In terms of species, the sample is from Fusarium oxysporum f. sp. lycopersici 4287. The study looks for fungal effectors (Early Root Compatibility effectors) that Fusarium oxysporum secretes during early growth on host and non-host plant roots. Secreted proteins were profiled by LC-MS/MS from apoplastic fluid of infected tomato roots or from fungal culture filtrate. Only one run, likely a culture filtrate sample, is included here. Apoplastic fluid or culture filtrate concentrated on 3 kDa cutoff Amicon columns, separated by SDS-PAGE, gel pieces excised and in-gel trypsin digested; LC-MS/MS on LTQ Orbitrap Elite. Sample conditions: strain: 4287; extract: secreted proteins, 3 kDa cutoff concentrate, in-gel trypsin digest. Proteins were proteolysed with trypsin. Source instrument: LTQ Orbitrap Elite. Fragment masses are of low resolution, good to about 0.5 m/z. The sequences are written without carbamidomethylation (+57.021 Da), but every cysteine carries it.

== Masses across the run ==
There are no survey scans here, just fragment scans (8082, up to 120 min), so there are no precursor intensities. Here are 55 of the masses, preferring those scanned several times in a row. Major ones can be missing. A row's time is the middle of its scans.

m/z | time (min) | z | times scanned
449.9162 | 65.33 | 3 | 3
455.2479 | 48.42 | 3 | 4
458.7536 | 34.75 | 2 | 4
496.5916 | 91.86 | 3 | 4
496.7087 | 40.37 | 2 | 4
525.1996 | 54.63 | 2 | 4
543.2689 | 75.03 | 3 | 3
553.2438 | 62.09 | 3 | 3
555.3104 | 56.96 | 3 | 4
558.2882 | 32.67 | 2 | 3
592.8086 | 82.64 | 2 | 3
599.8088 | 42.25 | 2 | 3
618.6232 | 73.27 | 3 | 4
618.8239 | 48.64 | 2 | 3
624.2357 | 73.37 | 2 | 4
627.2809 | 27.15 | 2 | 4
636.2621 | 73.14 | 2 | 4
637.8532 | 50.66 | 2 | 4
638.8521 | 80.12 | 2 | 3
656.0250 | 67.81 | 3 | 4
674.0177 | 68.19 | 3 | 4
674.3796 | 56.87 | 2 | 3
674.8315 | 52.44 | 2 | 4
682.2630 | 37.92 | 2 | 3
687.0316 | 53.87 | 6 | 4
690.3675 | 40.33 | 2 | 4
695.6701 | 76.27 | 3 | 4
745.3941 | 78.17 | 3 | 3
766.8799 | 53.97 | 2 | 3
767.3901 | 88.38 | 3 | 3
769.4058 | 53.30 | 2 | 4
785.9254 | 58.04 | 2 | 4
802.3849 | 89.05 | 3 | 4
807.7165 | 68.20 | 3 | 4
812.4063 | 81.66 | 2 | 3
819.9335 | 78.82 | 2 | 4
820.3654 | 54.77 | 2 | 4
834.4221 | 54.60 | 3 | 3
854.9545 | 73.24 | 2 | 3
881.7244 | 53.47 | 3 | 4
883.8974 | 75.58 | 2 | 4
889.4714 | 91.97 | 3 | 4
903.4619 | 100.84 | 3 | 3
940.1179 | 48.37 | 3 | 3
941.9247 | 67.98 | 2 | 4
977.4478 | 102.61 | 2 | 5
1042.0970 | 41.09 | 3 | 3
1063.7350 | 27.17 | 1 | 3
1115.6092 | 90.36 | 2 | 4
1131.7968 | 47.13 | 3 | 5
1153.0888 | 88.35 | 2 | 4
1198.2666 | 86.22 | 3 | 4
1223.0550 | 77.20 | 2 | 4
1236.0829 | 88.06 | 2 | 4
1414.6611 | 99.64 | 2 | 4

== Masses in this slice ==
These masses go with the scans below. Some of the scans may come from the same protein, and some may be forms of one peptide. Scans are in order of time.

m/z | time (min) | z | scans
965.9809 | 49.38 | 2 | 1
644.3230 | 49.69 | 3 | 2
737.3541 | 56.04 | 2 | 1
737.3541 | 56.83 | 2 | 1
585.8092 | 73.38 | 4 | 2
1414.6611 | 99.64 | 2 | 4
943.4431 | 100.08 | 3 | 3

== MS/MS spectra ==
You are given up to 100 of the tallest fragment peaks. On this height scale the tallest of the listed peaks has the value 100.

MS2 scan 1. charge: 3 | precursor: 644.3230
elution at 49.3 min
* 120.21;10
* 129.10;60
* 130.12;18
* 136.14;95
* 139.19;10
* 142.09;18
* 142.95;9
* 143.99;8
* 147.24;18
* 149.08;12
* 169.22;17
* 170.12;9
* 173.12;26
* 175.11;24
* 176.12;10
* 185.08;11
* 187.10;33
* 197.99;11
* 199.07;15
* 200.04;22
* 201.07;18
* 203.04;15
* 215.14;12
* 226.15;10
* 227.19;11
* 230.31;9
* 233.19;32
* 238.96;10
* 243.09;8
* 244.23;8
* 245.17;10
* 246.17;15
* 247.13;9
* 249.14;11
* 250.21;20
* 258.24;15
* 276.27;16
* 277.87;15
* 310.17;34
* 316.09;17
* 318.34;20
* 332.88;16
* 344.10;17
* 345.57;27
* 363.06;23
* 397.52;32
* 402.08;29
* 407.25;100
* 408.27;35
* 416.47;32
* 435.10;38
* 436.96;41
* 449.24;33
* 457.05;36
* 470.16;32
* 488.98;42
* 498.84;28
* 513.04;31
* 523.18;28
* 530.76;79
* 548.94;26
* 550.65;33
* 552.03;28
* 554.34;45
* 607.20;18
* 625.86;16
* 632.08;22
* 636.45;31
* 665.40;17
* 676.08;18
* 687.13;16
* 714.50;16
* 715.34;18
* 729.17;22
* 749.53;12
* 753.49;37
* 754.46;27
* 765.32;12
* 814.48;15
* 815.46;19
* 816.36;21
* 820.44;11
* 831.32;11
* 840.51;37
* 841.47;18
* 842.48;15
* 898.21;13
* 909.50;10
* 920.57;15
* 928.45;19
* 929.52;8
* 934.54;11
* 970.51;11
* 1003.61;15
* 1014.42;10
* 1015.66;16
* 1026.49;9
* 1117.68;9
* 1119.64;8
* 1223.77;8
Explained peaks: 147.24 (y1 +K) | 310.17 (y2 +Y) | 407.25 (y3 +P) | 554.34 (y4 +F) | 277.87 (y4^2+) | 753.49 (y6 +AQ) | 840.51 (y7 +S) | 1003.61 (y8 +Y) | 909.50 (y16^2+) | 215.14 (b2 +IT) | 715.34 (b7) | 814.48 (b8 +V) | 928.45 (b9 +N) | 129.10 (y1-H2O) | 665.40 (y5-NH3) | 187.10 (a2) | 120.21 (Imm-F) | 136.14 (Imm-Y) | 408.27 (y3 M+1) | 841.47 (y7 M+1) | 929.52 (b9 M+1)
Candidate sequences:
* ITDKAGEVNYSAQFPYK (confidence 99%)

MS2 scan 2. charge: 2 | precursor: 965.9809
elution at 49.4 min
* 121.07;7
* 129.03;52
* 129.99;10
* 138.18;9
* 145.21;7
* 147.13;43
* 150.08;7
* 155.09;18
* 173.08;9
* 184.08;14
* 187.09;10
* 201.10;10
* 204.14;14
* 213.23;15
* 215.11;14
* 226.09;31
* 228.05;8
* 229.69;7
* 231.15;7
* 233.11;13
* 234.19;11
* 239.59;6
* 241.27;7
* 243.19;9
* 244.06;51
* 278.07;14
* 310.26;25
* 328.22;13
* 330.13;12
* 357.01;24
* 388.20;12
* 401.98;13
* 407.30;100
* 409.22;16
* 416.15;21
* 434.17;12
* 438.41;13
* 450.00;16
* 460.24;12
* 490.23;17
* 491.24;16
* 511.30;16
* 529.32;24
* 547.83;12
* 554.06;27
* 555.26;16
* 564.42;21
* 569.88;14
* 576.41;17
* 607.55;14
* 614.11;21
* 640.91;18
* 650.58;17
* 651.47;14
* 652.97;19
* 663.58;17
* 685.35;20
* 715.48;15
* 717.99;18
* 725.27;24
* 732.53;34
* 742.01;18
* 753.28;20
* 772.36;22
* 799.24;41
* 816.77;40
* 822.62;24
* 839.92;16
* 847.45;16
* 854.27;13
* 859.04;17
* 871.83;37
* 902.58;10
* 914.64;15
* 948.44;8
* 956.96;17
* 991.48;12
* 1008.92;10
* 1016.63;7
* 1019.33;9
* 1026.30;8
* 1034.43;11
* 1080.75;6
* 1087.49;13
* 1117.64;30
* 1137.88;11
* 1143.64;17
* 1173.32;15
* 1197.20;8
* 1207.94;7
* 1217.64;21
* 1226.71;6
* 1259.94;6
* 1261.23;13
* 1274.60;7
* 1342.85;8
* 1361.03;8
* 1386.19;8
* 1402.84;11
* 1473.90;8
Same neutral mass as scan 1, in a different charge state and at about the same time. Shared peaks include scan 1's b2, b7, y1, y2, y3 and y6.
Explained peaks: 147.13 (y1 +K) | 310.26 (y2 +Y) | 407.30 (y3 +P) | 753.28 (y6 +AQF) | 1117.64 (y9 +NYS) | 1402.84 (y12 +GEV) | 1473.90 (y13 +A) | 859.04 (y15^2+ +DK) | 215.11 (b2 +IT) | 330.13 (b3 +D) | 529.32 (b5 +KA) | 715.48 (b7 +GE) | 129.03 (y1-H2O) | 511.30 (b5-H2O) | 187.09 (a2) | 956.96 (p-H2O^2+)
Candidate sequences:
* ITDKAGEVNYSAQFPYK (confidence 99%)

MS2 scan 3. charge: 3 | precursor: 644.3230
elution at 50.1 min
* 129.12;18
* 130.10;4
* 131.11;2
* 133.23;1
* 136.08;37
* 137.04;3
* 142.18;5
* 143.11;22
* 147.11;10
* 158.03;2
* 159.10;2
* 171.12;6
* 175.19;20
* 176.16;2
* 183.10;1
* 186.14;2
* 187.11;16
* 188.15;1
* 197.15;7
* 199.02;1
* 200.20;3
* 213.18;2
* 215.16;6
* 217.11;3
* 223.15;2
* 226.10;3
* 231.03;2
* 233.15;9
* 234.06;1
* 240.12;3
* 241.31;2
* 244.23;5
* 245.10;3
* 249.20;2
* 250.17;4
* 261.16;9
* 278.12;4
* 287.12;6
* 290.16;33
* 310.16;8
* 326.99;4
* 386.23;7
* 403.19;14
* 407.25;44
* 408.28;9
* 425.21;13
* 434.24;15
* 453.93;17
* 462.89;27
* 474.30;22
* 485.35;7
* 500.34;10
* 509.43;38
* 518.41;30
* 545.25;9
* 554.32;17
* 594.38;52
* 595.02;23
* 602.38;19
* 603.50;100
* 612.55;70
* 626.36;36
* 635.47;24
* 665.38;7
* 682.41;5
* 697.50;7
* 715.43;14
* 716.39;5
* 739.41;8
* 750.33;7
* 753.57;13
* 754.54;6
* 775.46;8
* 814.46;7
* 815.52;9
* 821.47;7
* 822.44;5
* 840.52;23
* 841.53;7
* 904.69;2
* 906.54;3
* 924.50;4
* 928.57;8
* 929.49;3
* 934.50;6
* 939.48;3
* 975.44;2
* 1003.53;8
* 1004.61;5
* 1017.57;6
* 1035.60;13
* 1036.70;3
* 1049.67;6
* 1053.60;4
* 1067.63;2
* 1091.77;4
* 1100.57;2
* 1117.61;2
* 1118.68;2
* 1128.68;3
The same precursor as scan 1. Recurring here: scan 1's b9, y1, y2, y3, y4, y6, y7 and y8.
Explained peaks: 147.11 (y1 +K) | 310.16 (y2 +Y) | 407.25 (y3 +P) | 554.32 (y4 +F) | 682.41 (y5 +Q) | 753.57 (y6 +A) | 840.52 (y7 +S) | 1003.53 (y8 +Y) | 1117.61 (y9 +N) | 215.16 (b2 +IT) | 715.43 (b7) | 814.46 (b8 +V) | 928.57 (b9 +N) | 1091.77 (b10 +Y) | 129.12 (y1-H2O) | 197.15 (b2-H2O) | 187.11 (a2) | 136.08 (Imm-Y) | 408.28 (y3 M+1) | 716.39 (b7 M+1) | 754.54 (y6 M+1) | 841.53 (y7 M+1) | 929.49 (b9 M+1) | 1004.61 (y8 M+1)
Candidate sequences:
* ITDKAGEVNYSAQFPYK (confidence 99%)

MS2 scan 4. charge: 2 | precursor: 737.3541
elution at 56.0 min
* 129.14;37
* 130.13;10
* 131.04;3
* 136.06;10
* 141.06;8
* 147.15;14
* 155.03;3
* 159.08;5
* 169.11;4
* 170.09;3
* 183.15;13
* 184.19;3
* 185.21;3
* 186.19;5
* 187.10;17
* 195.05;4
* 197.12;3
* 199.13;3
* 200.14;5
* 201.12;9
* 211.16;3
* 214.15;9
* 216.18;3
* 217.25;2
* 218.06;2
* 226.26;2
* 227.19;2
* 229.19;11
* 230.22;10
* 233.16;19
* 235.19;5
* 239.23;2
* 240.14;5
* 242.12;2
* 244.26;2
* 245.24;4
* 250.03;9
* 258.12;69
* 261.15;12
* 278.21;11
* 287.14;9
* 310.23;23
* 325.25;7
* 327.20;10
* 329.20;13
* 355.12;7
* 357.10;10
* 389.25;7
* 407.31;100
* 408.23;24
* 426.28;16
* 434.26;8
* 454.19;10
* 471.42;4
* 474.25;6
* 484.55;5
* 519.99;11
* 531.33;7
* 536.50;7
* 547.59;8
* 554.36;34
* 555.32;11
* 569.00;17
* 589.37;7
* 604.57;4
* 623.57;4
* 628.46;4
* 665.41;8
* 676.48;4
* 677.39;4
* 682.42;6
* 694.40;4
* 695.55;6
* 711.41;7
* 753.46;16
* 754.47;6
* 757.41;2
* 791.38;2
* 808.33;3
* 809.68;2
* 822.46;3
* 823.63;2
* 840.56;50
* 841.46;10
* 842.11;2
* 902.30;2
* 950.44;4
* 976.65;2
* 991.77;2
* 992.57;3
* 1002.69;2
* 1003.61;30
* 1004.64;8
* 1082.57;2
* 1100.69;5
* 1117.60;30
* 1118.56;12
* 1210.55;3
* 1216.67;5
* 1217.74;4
Against scan 1, this peptide measures about 457.25 Da lighter. The peaks in common include that scan's y1, y2, y3, y4, y6, y7 and y8. Shifted by that mass: that scan's b7 to 258.12 (b3 here), b8 to 357.10 (b4 here), b9 to 471.42 (b5 here).
Explained peaks: 147.15 (y1 +K) | 310.23 (y2 +Y) | 407.31 (y3 +P) | 554.36 (y4 +F) | 682.42 (y5 +Q) | 753.46 (y6 +A) | 840.56 (y7 +S) | 1003.61 (y8 +Y) | 1117.60 (y9 +N) | 1216.67 (y10 +V) | 129.14 (b2 +AG) | 258.12 (b3 +E) | 357.10 (b4 +V) | 471.42 (b5 +N) | 389.25 (y3-H2O) | 665.41 (y5-NH3) | 822.46 (y7-H2O) | 240.14 (b3-H2O) | 454.19 (b5-NH3) | 329.20 (a4) | 136.06 (Imm-Y) | 408.23 (y3 M+1) | 555.32 (y4 M+1) | 754.47 (y6 M+1) | 841.46 (y7 M+1) | 1004.64 (y8 M+1) | 1118.56 (y9 M+1) | 1217.74 (y10 M+1)
Candidate sequences:
* AGEVNYSAQFPYK (confidence 99%)

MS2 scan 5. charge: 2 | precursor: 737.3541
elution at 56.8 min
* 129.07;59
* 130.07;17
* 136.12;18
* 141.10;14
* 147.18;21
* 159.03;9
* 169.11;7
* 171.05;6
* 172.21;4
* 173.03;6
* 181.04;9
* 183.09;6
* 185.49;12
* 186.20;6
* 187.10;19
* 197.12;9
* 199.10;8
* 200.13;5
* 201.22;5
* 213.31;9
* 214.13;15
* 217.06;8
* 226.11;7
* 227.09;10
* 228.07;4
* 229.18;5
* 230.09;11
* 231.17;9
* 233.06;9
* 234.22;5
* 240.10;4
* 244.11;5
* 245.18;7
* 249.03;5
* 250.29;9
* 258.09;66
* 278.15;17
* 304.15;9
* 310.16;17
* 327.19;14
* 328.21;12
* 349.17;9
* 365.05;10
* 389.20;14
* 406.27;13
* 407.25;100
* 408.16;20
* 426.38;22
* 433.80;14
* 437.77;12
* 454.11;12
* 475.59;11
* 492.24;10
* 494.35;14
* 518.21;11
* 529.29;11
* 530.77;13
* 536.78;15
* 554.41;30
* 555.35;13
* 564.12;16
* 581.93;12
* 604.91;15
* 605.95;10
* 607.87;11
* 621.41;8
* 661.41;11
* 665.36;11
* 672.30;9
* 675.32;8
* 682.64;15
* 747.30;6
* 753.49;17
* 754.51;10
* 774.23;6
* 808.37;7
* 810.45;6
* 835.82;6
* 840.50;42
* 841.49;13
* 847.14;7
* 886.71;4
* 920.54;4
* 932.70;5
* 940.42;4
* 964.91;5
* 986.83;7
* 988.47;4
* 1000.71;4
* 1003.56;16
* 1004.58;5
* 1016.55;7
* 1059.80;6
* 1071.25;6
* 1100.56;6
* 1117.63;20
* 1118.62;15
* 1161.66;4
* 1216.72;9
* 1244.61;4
The same precursor as scan 4. The peaks in common include that scan's y2, y3, y4, y6, y7, y8, y9 and y10.
Explained peaks: 147.18 (y1 +K) | 310.16 (y2 +Y) | 407.25 (y3 +P) | 554.41 (y4 +F) | 753.49 (y6 +AQ) | 840.50 (y7 +S) | 1003.56 (y8 +Y) | 1117.63 (y9 +N) | 1216.72 (y10 +V) | 129.07 (b2 +AG) | 258.09 (b3 +E) | 920.54 (b9) | 389.20 (y3-H2O) | 665.36 (y5-NH3) | 1100.56 (y9-NH3) | 240.10 (b3-H2O) | 230.09 (a3) | 136.12 (Imm-Y) | 408.16 (y3 M+1) | 555.35 (y4 M+1) | 754.51 (y6 M+1) | 841.49 (y7 M+1) | 1004.58 (y8 M+1) | 1118.62 (y9 M+1)
Candidate sequences:
* AGEVNYSAQFPYK (confidence 99%)

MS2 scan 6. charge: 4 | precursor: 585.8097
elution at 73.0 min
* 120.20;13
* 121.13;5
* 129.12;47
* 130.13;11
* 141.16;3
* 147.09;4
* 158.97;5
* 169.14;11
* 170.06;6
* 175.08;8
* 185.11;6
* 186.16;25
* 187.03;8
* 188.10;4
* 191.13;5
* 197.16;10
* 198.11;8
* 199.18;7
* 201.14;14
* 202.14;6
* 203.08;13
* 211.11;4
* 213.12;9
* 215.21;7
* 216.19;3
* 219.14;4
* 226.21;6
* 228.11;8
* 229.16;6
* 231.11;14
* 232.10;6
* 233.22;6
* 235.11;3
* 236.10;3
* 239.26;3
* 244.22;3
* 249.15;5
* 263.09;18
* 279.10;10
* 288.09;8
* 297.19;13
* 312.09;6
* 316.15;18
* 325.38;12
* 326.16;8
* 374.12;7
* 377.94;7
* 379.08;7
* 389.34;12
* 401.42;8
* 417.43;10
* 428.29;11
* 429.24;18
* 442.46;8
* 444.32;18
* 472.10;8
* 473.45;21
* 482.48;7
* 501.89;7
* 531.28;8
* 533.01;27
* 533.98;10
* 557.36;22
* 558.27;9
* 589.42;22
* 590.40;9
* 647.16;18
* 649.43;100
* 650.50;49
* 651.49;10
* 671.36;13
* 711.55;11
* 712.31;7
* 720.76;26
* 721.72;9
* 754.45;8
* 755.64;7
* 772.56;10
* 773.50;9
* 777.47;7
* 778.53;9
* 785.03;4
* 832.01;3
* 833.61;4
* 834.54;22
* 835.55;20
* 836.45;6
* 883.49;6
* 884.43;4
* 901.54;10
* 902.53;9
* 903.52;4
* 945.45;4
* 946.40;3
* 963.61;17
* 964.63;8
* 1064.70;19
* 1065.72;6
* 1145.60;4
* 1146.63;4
Explained peaks: 175.08 (y1 +R) | 389.34 (y3 +TI) | 649.43 (y5 +PY) | 325.38 (y5^2+) | 777.47 (y6 +K) | 834.54 (y7 +G) | 963.61 (y8 +E) | 1064.70 (y9 +T) | 533.01 (y9^2+) | 589.42 (y10^2+ +L) | 647.16 (y11^2+ +D) | 720.76 (y12^2+ +F) | 785.03 (y13^2+ +E) | 226.21 (b2 +KP) | 297.19 (b3 +A) | 444.32 (b4 +F) | 557.36 (b5 +L) | 671.36 (b6 +N) | 772.56 (b7 +T) | 901.54 (b8 +E) | 711.55 (y12-H2O^2+) | 1145.60 (b10-H2O) | 1146.63 (b10-NH3) | 120.20 (Imm-F) | 558.27 (b5 M+1) | 650.50 (y5 M+1) | 964.63 (y8 M+1) | 1065.72 (y9 M+1)
Candidate sequences:
* KPAFLNTEFDLTEGKPYTIR (confidence 99%)

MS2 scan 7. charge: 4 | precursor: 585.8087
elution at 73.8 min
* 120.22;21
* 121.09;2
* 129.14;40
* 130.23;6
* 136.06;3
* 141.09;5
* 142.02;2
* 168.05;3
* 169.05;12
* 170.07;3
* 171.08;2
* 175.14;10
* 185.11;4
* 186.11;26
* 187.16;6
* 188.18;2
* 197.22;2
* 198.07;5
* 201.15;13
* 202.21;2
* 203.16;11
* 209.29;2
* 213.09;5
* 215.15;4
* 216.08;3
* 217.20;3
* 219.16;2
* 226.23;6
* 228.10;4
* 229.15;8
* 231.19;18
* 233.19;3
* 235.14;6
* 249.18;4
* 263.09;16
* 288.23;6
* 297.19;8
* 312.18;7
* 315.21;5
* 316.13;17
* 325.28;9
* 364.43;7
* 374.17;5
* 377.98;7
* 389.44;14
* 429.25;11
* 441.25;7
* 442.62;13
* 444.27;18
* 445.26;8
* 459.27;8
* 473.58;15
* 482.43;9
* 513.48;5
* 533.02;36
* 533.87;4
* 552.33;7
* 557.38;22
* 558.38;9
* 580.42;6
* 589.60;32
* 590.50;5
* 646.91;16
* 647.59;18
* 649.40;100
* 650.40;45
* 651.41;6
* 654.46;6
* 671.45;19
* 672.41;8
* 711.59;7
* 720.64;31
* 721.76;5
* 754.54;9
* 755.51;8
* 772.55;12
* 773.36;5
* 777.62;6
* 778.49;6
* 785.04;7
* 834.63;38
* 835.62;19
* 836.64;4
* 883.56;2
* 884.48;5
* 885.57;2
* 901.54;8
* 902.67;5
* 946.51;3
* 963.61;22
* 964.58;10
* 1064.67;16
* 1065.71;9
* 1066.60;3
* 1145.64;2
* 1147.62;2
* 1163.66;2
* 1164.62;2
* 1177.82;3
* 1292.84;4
The same precursor as scan 6. The peaks in common include that scan's y7, y8, y9, y9^2+, y10^2+, y11^2+, y12^2+ and y13^2+.
Explained peaks: 175.14 (y1 +R) | 288.23 (y2 +I) | 552.33 (y4 +YT) | 649.40 (y5 +P) | 325.28 (y5^2+) | 777.62 (y6 +K) | 834.63 (y7 +G) | 963.61 (y8 +E) | 482.43 (y8^2+) | 1064.67 (y9 +T) | 533.02 (y9^2+) | 1177.82 (y10 +L) | 589.60 (y10^2+) | 1292.84 (y11 +D) | 646.91 (y11^2+) | 720.64 (y12^2+ +F) | 785.04 (y13^2+ +E) | 226.23 (b2 +KP) | 297.19 (b3 +A) | 444.27 (b4 +F) | 557.38 (b5 +L) | 671.45 (b6 +N) | 772.55 (b7 +T) | 901.54 (b8 +E) | 1163.66 (b10 +FD) | 654.46 (b6-NH3) | 884.48 (b8-NH3) | 1145.64 (b10-H2O) | 389.44 (y3 or y6^2+) | 120.22 (Imm-F) | 136.06 (Imm-Y) | 558.38 (b5 M+1) | 650.40 (y5 M+1) | 672.41 (b6 M+1) | 773.36 (b7 M+1) | 885.57 (b8-NH3 M+1) | 902.67 (b8 M+1) | 964.58 (y8 M+1) | 1065.71 (y9 M+1)
Candidate sequences:
* KPAFLNTEFDLTEGKPYTIR (confidence 99%)

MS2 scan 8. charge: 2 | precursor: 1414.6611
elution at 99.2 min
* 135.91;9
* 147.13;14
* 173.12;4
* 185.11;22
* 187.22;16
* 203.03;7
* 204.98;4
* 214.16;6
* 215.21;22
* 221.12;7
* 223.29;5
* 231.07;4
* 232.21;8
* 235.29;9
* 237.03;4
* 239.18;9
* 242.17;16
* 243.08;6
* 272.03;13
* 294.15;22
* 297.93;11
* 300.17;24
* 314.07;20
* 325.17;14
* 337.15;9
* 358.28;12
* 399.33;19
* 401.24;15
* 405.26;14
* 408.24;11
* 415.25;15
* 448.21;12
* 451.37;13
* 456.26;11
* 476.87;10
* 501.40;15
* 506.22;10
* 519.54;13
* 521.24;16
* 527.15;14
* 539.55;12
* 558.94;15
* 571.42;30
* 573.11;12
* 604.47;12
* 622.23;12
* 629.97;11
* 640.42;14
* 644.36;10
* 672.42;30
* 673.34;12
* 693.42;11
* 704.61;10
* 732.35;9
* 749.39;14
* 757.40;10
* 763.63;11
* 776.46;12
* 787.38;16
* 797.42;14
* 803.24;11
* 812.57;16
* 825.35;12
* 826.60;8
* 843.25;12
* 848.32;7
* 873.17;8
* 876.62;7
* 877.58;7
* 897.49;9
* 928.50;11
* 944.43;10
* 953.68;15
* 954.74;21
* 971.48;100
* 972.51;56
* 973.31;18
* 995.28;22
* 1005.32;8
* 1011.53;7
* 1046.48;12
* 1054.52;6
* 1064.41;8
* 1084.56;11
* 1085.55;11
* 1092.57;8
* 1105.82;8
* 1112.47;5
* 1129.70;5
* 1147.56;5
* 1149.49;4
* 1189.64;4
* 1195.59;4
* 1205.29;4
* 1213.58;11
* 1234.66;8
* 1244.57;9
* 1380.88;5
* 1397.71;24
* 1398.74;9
Explained peaks: 147.13 (y1 +K) | 294.15 (y2 +F) | 408.24 (y3 +N) | 571.42 (y4 +Y) | 672.42 (y5 +T) | 787.38 (y6 +D) | 971.48 (y8 +PS) | 1084.56 (y9 +L) | 1213.58 (y10 +E) | 1397.71 (y12 +PS) | 215.21 (b2 +TL) | 848.32 (b9) | 1195.59 (y10-H2O) | 399.33 (b4-H2O) | 1064.41 (b11-H2O) | 187.22 (a2) | 1054.52 (a11) | 673.34 (y5 M+1) | 972.51 (y8 M+1) | 1398.74 (y12 M+1)
Candidate sequences:
* TLTTSATGDSFTFTPSELPSDTYNFK (confidence 99%)

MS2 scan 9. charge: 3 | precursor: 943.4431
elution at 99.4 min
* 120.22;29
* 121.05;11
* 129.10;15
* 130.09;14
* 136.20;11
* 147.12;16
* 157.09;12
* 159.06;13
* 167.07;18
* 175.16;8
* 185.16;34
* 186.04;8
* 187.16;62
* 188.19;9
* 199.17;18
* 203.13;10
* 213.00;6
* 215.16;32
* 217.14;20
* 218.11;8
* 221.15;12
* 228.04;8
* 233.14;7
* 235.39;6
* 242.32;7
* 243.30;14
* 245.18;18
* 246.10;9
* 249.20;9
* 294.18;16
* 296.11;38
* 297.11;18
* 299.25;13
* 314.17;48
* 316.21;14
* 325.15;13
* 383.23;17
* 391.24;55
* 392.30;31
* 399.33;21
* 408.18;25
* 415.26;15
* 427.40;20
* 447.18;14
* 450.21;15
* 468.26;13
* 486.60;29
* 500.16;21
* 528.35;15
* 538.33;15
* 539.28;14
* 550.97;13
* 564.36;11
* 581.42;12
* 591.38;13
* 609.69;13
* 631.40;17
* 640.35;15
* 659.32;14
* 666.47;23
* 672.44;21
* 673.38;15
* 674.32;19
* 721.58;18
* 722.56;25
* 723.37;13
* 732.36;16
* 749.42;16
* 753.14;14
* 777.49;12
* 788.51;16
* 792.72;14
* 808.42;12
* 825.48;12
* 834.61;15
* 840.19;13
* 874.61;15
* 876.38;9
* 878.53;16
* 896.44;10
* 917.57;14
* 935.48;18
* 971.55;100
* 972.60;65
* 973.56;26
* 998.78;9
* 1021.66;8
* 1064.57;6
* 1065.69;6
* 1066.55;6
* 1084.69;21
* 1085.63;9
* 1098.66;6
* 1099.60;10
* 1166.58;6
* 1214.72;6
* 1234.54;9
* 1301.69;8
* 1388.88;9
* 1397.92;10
Same neutral mass as scan 8, in a different charge state and at about the same time. Recurring here: scan 8's b2, y1, y2, y3, y5, y8, y9 and y12.
Explained peaks: 147.12 (y1 +K) | 294.18 (y2 +F) | 408.18 (y3 +N) | 672.44 (y5 +TY) | 874.61 (y7 +SD) | 971.55 (y8 +P) | 1084.69 (y9 +L) | 1397.92 (y12 +PSE) | 215.16 (b2 +TL) | 316.21 (b3 +T) | 935.48 (b10) | 808.42 (b16^2+) | 1021.66 (b20^2+) | 129.10 (y1-H2O) | 391.24 (y3-NH3) | 399.33 (b4-H2O) | 917.57 (b10-H2O) | 1064.57 (b11-H2O) | 1166.58 (b12-NH3) | 187.16 (a2) | 120.22 (Imm-F) | 136.20 (Imm-Y) | 972.60 (y8 M+1) | 1085.63 (y9 M+1)
Candidate sequences:
* TLTTSATGDSFTFTPSELPSDTYNFK (confidence 90%)

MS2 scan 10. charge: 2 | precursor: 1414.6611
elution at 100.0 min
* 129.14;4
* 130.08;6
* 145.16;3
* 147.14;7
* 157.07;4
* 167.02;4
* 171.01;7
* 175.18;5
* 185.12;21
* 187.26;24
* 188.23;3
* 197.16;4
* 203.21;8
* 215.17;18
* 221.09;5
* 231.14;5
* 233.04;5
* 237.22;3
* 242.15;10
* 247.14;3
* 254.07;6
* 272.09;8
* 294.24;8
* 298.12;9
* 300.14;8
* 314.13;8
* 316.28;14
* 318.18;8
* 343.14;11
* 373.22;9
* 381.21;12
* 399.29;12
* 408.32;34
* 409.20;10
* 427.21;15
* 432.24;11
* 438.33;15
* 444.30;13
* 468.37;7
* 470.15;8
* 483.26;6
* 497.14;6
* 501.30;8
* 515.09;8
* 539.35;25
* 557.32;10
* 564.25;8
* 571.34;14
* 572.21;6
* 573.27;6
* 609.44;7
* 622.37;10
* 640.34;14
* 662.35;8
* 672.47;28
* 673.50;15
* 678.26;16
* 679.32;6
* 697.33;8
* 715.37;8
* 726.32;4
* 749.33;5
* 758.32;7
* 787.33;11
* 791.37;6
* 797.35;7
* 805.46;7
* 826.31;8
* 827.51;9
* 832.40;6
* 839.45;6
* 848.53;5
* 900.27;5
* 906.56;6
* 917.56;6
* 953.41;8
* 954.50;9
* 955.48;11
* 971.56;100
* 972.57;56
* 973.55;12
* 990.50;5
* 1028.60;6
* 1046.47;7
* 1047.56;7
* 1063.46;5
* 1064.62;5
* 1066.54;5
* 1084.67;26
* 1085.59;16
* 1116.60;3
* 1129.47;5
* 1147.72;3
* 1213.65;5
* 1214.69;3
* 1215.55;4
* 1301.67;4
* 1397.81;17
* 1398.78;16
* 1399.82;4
The same precursor as scan 8. Recurring here: scan 8's y3, y4, y5, y6, y8, y9, y10 and y12.
Explained peaks: 147.14 (y1 +K) | 294.24 (y2 +F) | 408.32 (y3 +N) | 571.34 (y4 +Y) | 672.47 (y5 +T) | 787.33 (y6 +D) | 971.56 (y8 +PS) | 1084.67 (y9 +L) | 1213.65 (y10 +E) | 1397.81 (y12 +PS) | 215.17 (b2 +TL) | 316.28 (b3 +T) | 848.53 (b9) | 129.14 (y1-H2O) | 130.08 (y1-NH3) | 954.50 (y8-NH3) | 1066.54 (y9-H2O) | 197.16 (b2-H2O) | 399.29 (b4-H2O) | 557.32 (b6-H2O) | 715.37 (b8-H2O) | 917.56 (b10-H2O) | 187.26 (a2) | 409.20 (y3 M+1) | 572.21 (y4 M+1) | 673.50 (y5 M+1) | 972.57 (y8 M+1) | 1085.59 (y9 M+1) | 1214.69 (y10 M+1) | 1398.78 (y12 M+1)
Candidate sequences:
* TLTTSATGDSFTFTPSELPSDTYNFK (confidence 99%)

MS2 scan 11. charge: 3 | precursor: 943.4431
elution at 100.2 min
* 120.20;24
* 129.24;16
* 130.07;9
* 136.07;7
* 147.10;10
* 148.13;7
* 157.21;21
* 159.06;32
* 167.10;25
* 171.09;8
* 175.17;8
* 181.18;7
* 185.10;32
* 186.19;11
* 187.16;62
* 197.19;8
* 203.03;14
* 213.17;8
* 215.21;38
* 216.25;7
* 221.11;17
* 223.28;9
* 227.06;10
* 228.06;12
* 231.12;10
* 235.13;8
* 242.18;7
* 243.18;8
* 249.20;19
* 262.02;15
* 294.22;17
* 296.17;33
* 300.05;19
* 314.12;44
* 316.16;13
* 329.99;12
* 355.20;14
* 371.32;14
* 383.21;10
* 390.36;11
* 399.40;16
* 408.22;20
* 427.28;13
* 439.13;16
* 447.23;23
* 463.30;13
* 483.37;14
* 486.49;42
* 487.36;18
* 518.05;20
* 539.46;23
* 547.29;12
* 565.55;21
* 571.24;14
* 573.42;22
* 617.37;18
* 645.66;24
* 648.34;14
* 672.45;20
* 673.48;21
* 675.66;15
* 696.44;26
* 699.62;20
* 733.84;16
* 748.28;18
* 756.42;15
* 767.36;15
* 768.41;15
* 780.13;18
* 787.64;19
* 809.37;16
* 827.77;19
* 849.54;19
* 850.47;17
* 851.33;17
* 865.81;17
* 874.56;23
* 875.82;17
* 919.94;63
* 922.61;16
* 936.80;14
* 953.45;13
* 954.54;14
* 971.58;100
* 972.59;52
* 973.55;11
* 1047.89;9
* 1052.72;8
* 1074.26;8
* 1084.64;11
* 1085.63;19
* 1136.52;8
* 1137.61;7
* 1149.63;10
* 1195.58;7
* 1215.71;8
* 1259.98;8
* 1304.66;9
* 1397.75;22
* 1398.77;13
The same precursor as scan 9. The peaks in common include scan 9's y1, y2, y3, y5, y7, y8, y9 and y12.
Explained peaks: 147.10 (y1 +K) | 294.22 (y2 +F) | 408.22 (y3 +N) | 571.24 (y4 +Y) | 672.45 (y5 +T) | 874.56 (y7 +SD) | 971.58 (y8 +P) | 486.49 (y8^2+) | 1084.64 (y9 +L) | 1397.75 (y12 +PSE) | 699.62 (y12^2+) | 215.21 (b2 +TL) | 316.16 (b3 +T) | 129.24 (y1-H2O) | 390.36 (y3-H2O) | 954.54 (y8-NH3) | 1195.58 (y10-H2O) | 197.19 (b2-H2O) | 399.40 (b4-H2O) | 187.16 (a2) | 120.20 (Imm-F) | 136.07 (Imm-Y) | 972.59 (y8 M+1) | 1398.77 (y12 M+1)
Candidate sequences:
* TLTTSATGDSFTFTPSELPSDTYNFK (confidence 99%)

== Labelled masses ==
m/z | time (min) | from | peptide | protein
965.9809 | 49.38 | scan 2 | ITDKAGEVNYSAQFPYK | Yeast cell wall synthesis Kre9/Knh1-like N-terminal domain-containing protein (A0A0J9U5T6)
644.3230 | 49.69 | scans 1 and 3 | ITDKAGEVNYSAQFPYK | Yeast cell wall synthesis Kre9/Knh1-like N-terminal domain-containing protein (A0A0J9U5T6)
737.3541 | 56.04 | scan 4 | AGEVNYSAQFPYK | Yeast cell wall synthesis Kre9/Knh1-like N-terminal domain-containing protein (A0A0J9U5T6)
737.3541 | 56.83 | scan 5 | AGEVNYSAQFPYK | Yeast cell wall synthesis Kre9/Knh1-like N-terminal domain-containing protein (A0A0J9U5T6)
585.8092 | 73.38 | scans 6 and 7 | KPAFLNTEFDLTEGKPYTIR | Yeast cell wall synthesis Kre9/Knh1-like N-terminal domain-containing protein (A0A0J9U5T6)
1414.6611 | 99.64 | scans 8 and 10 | TLTTSATGDSFTFTPSELPSDTYNFK | Yeast cell wall synthesis Kre9/Knh1-like N-terminal domain-containing protein (A0A0J9U5T6)
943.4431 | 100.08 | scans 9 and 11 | TLTTSATGDSFTFTPSELPSDTYNFK | Yeast cell wall synthesis Kre9/Knh1-like N-terminal domain-containing protein (A0A0J9U5T6)

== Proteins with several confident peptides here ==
- Scans 1, 2, 3, 4, 5, 6, 7, 8, 9, 10 and 11: 4 peptides of Yeast cell wall synthesis Kre9/Knh1-like N-terminal domain-containing protein (FOXG_00537, A0A0J9U5T6). These scans cover residues 18-37 and 62-104 of its 212 residues.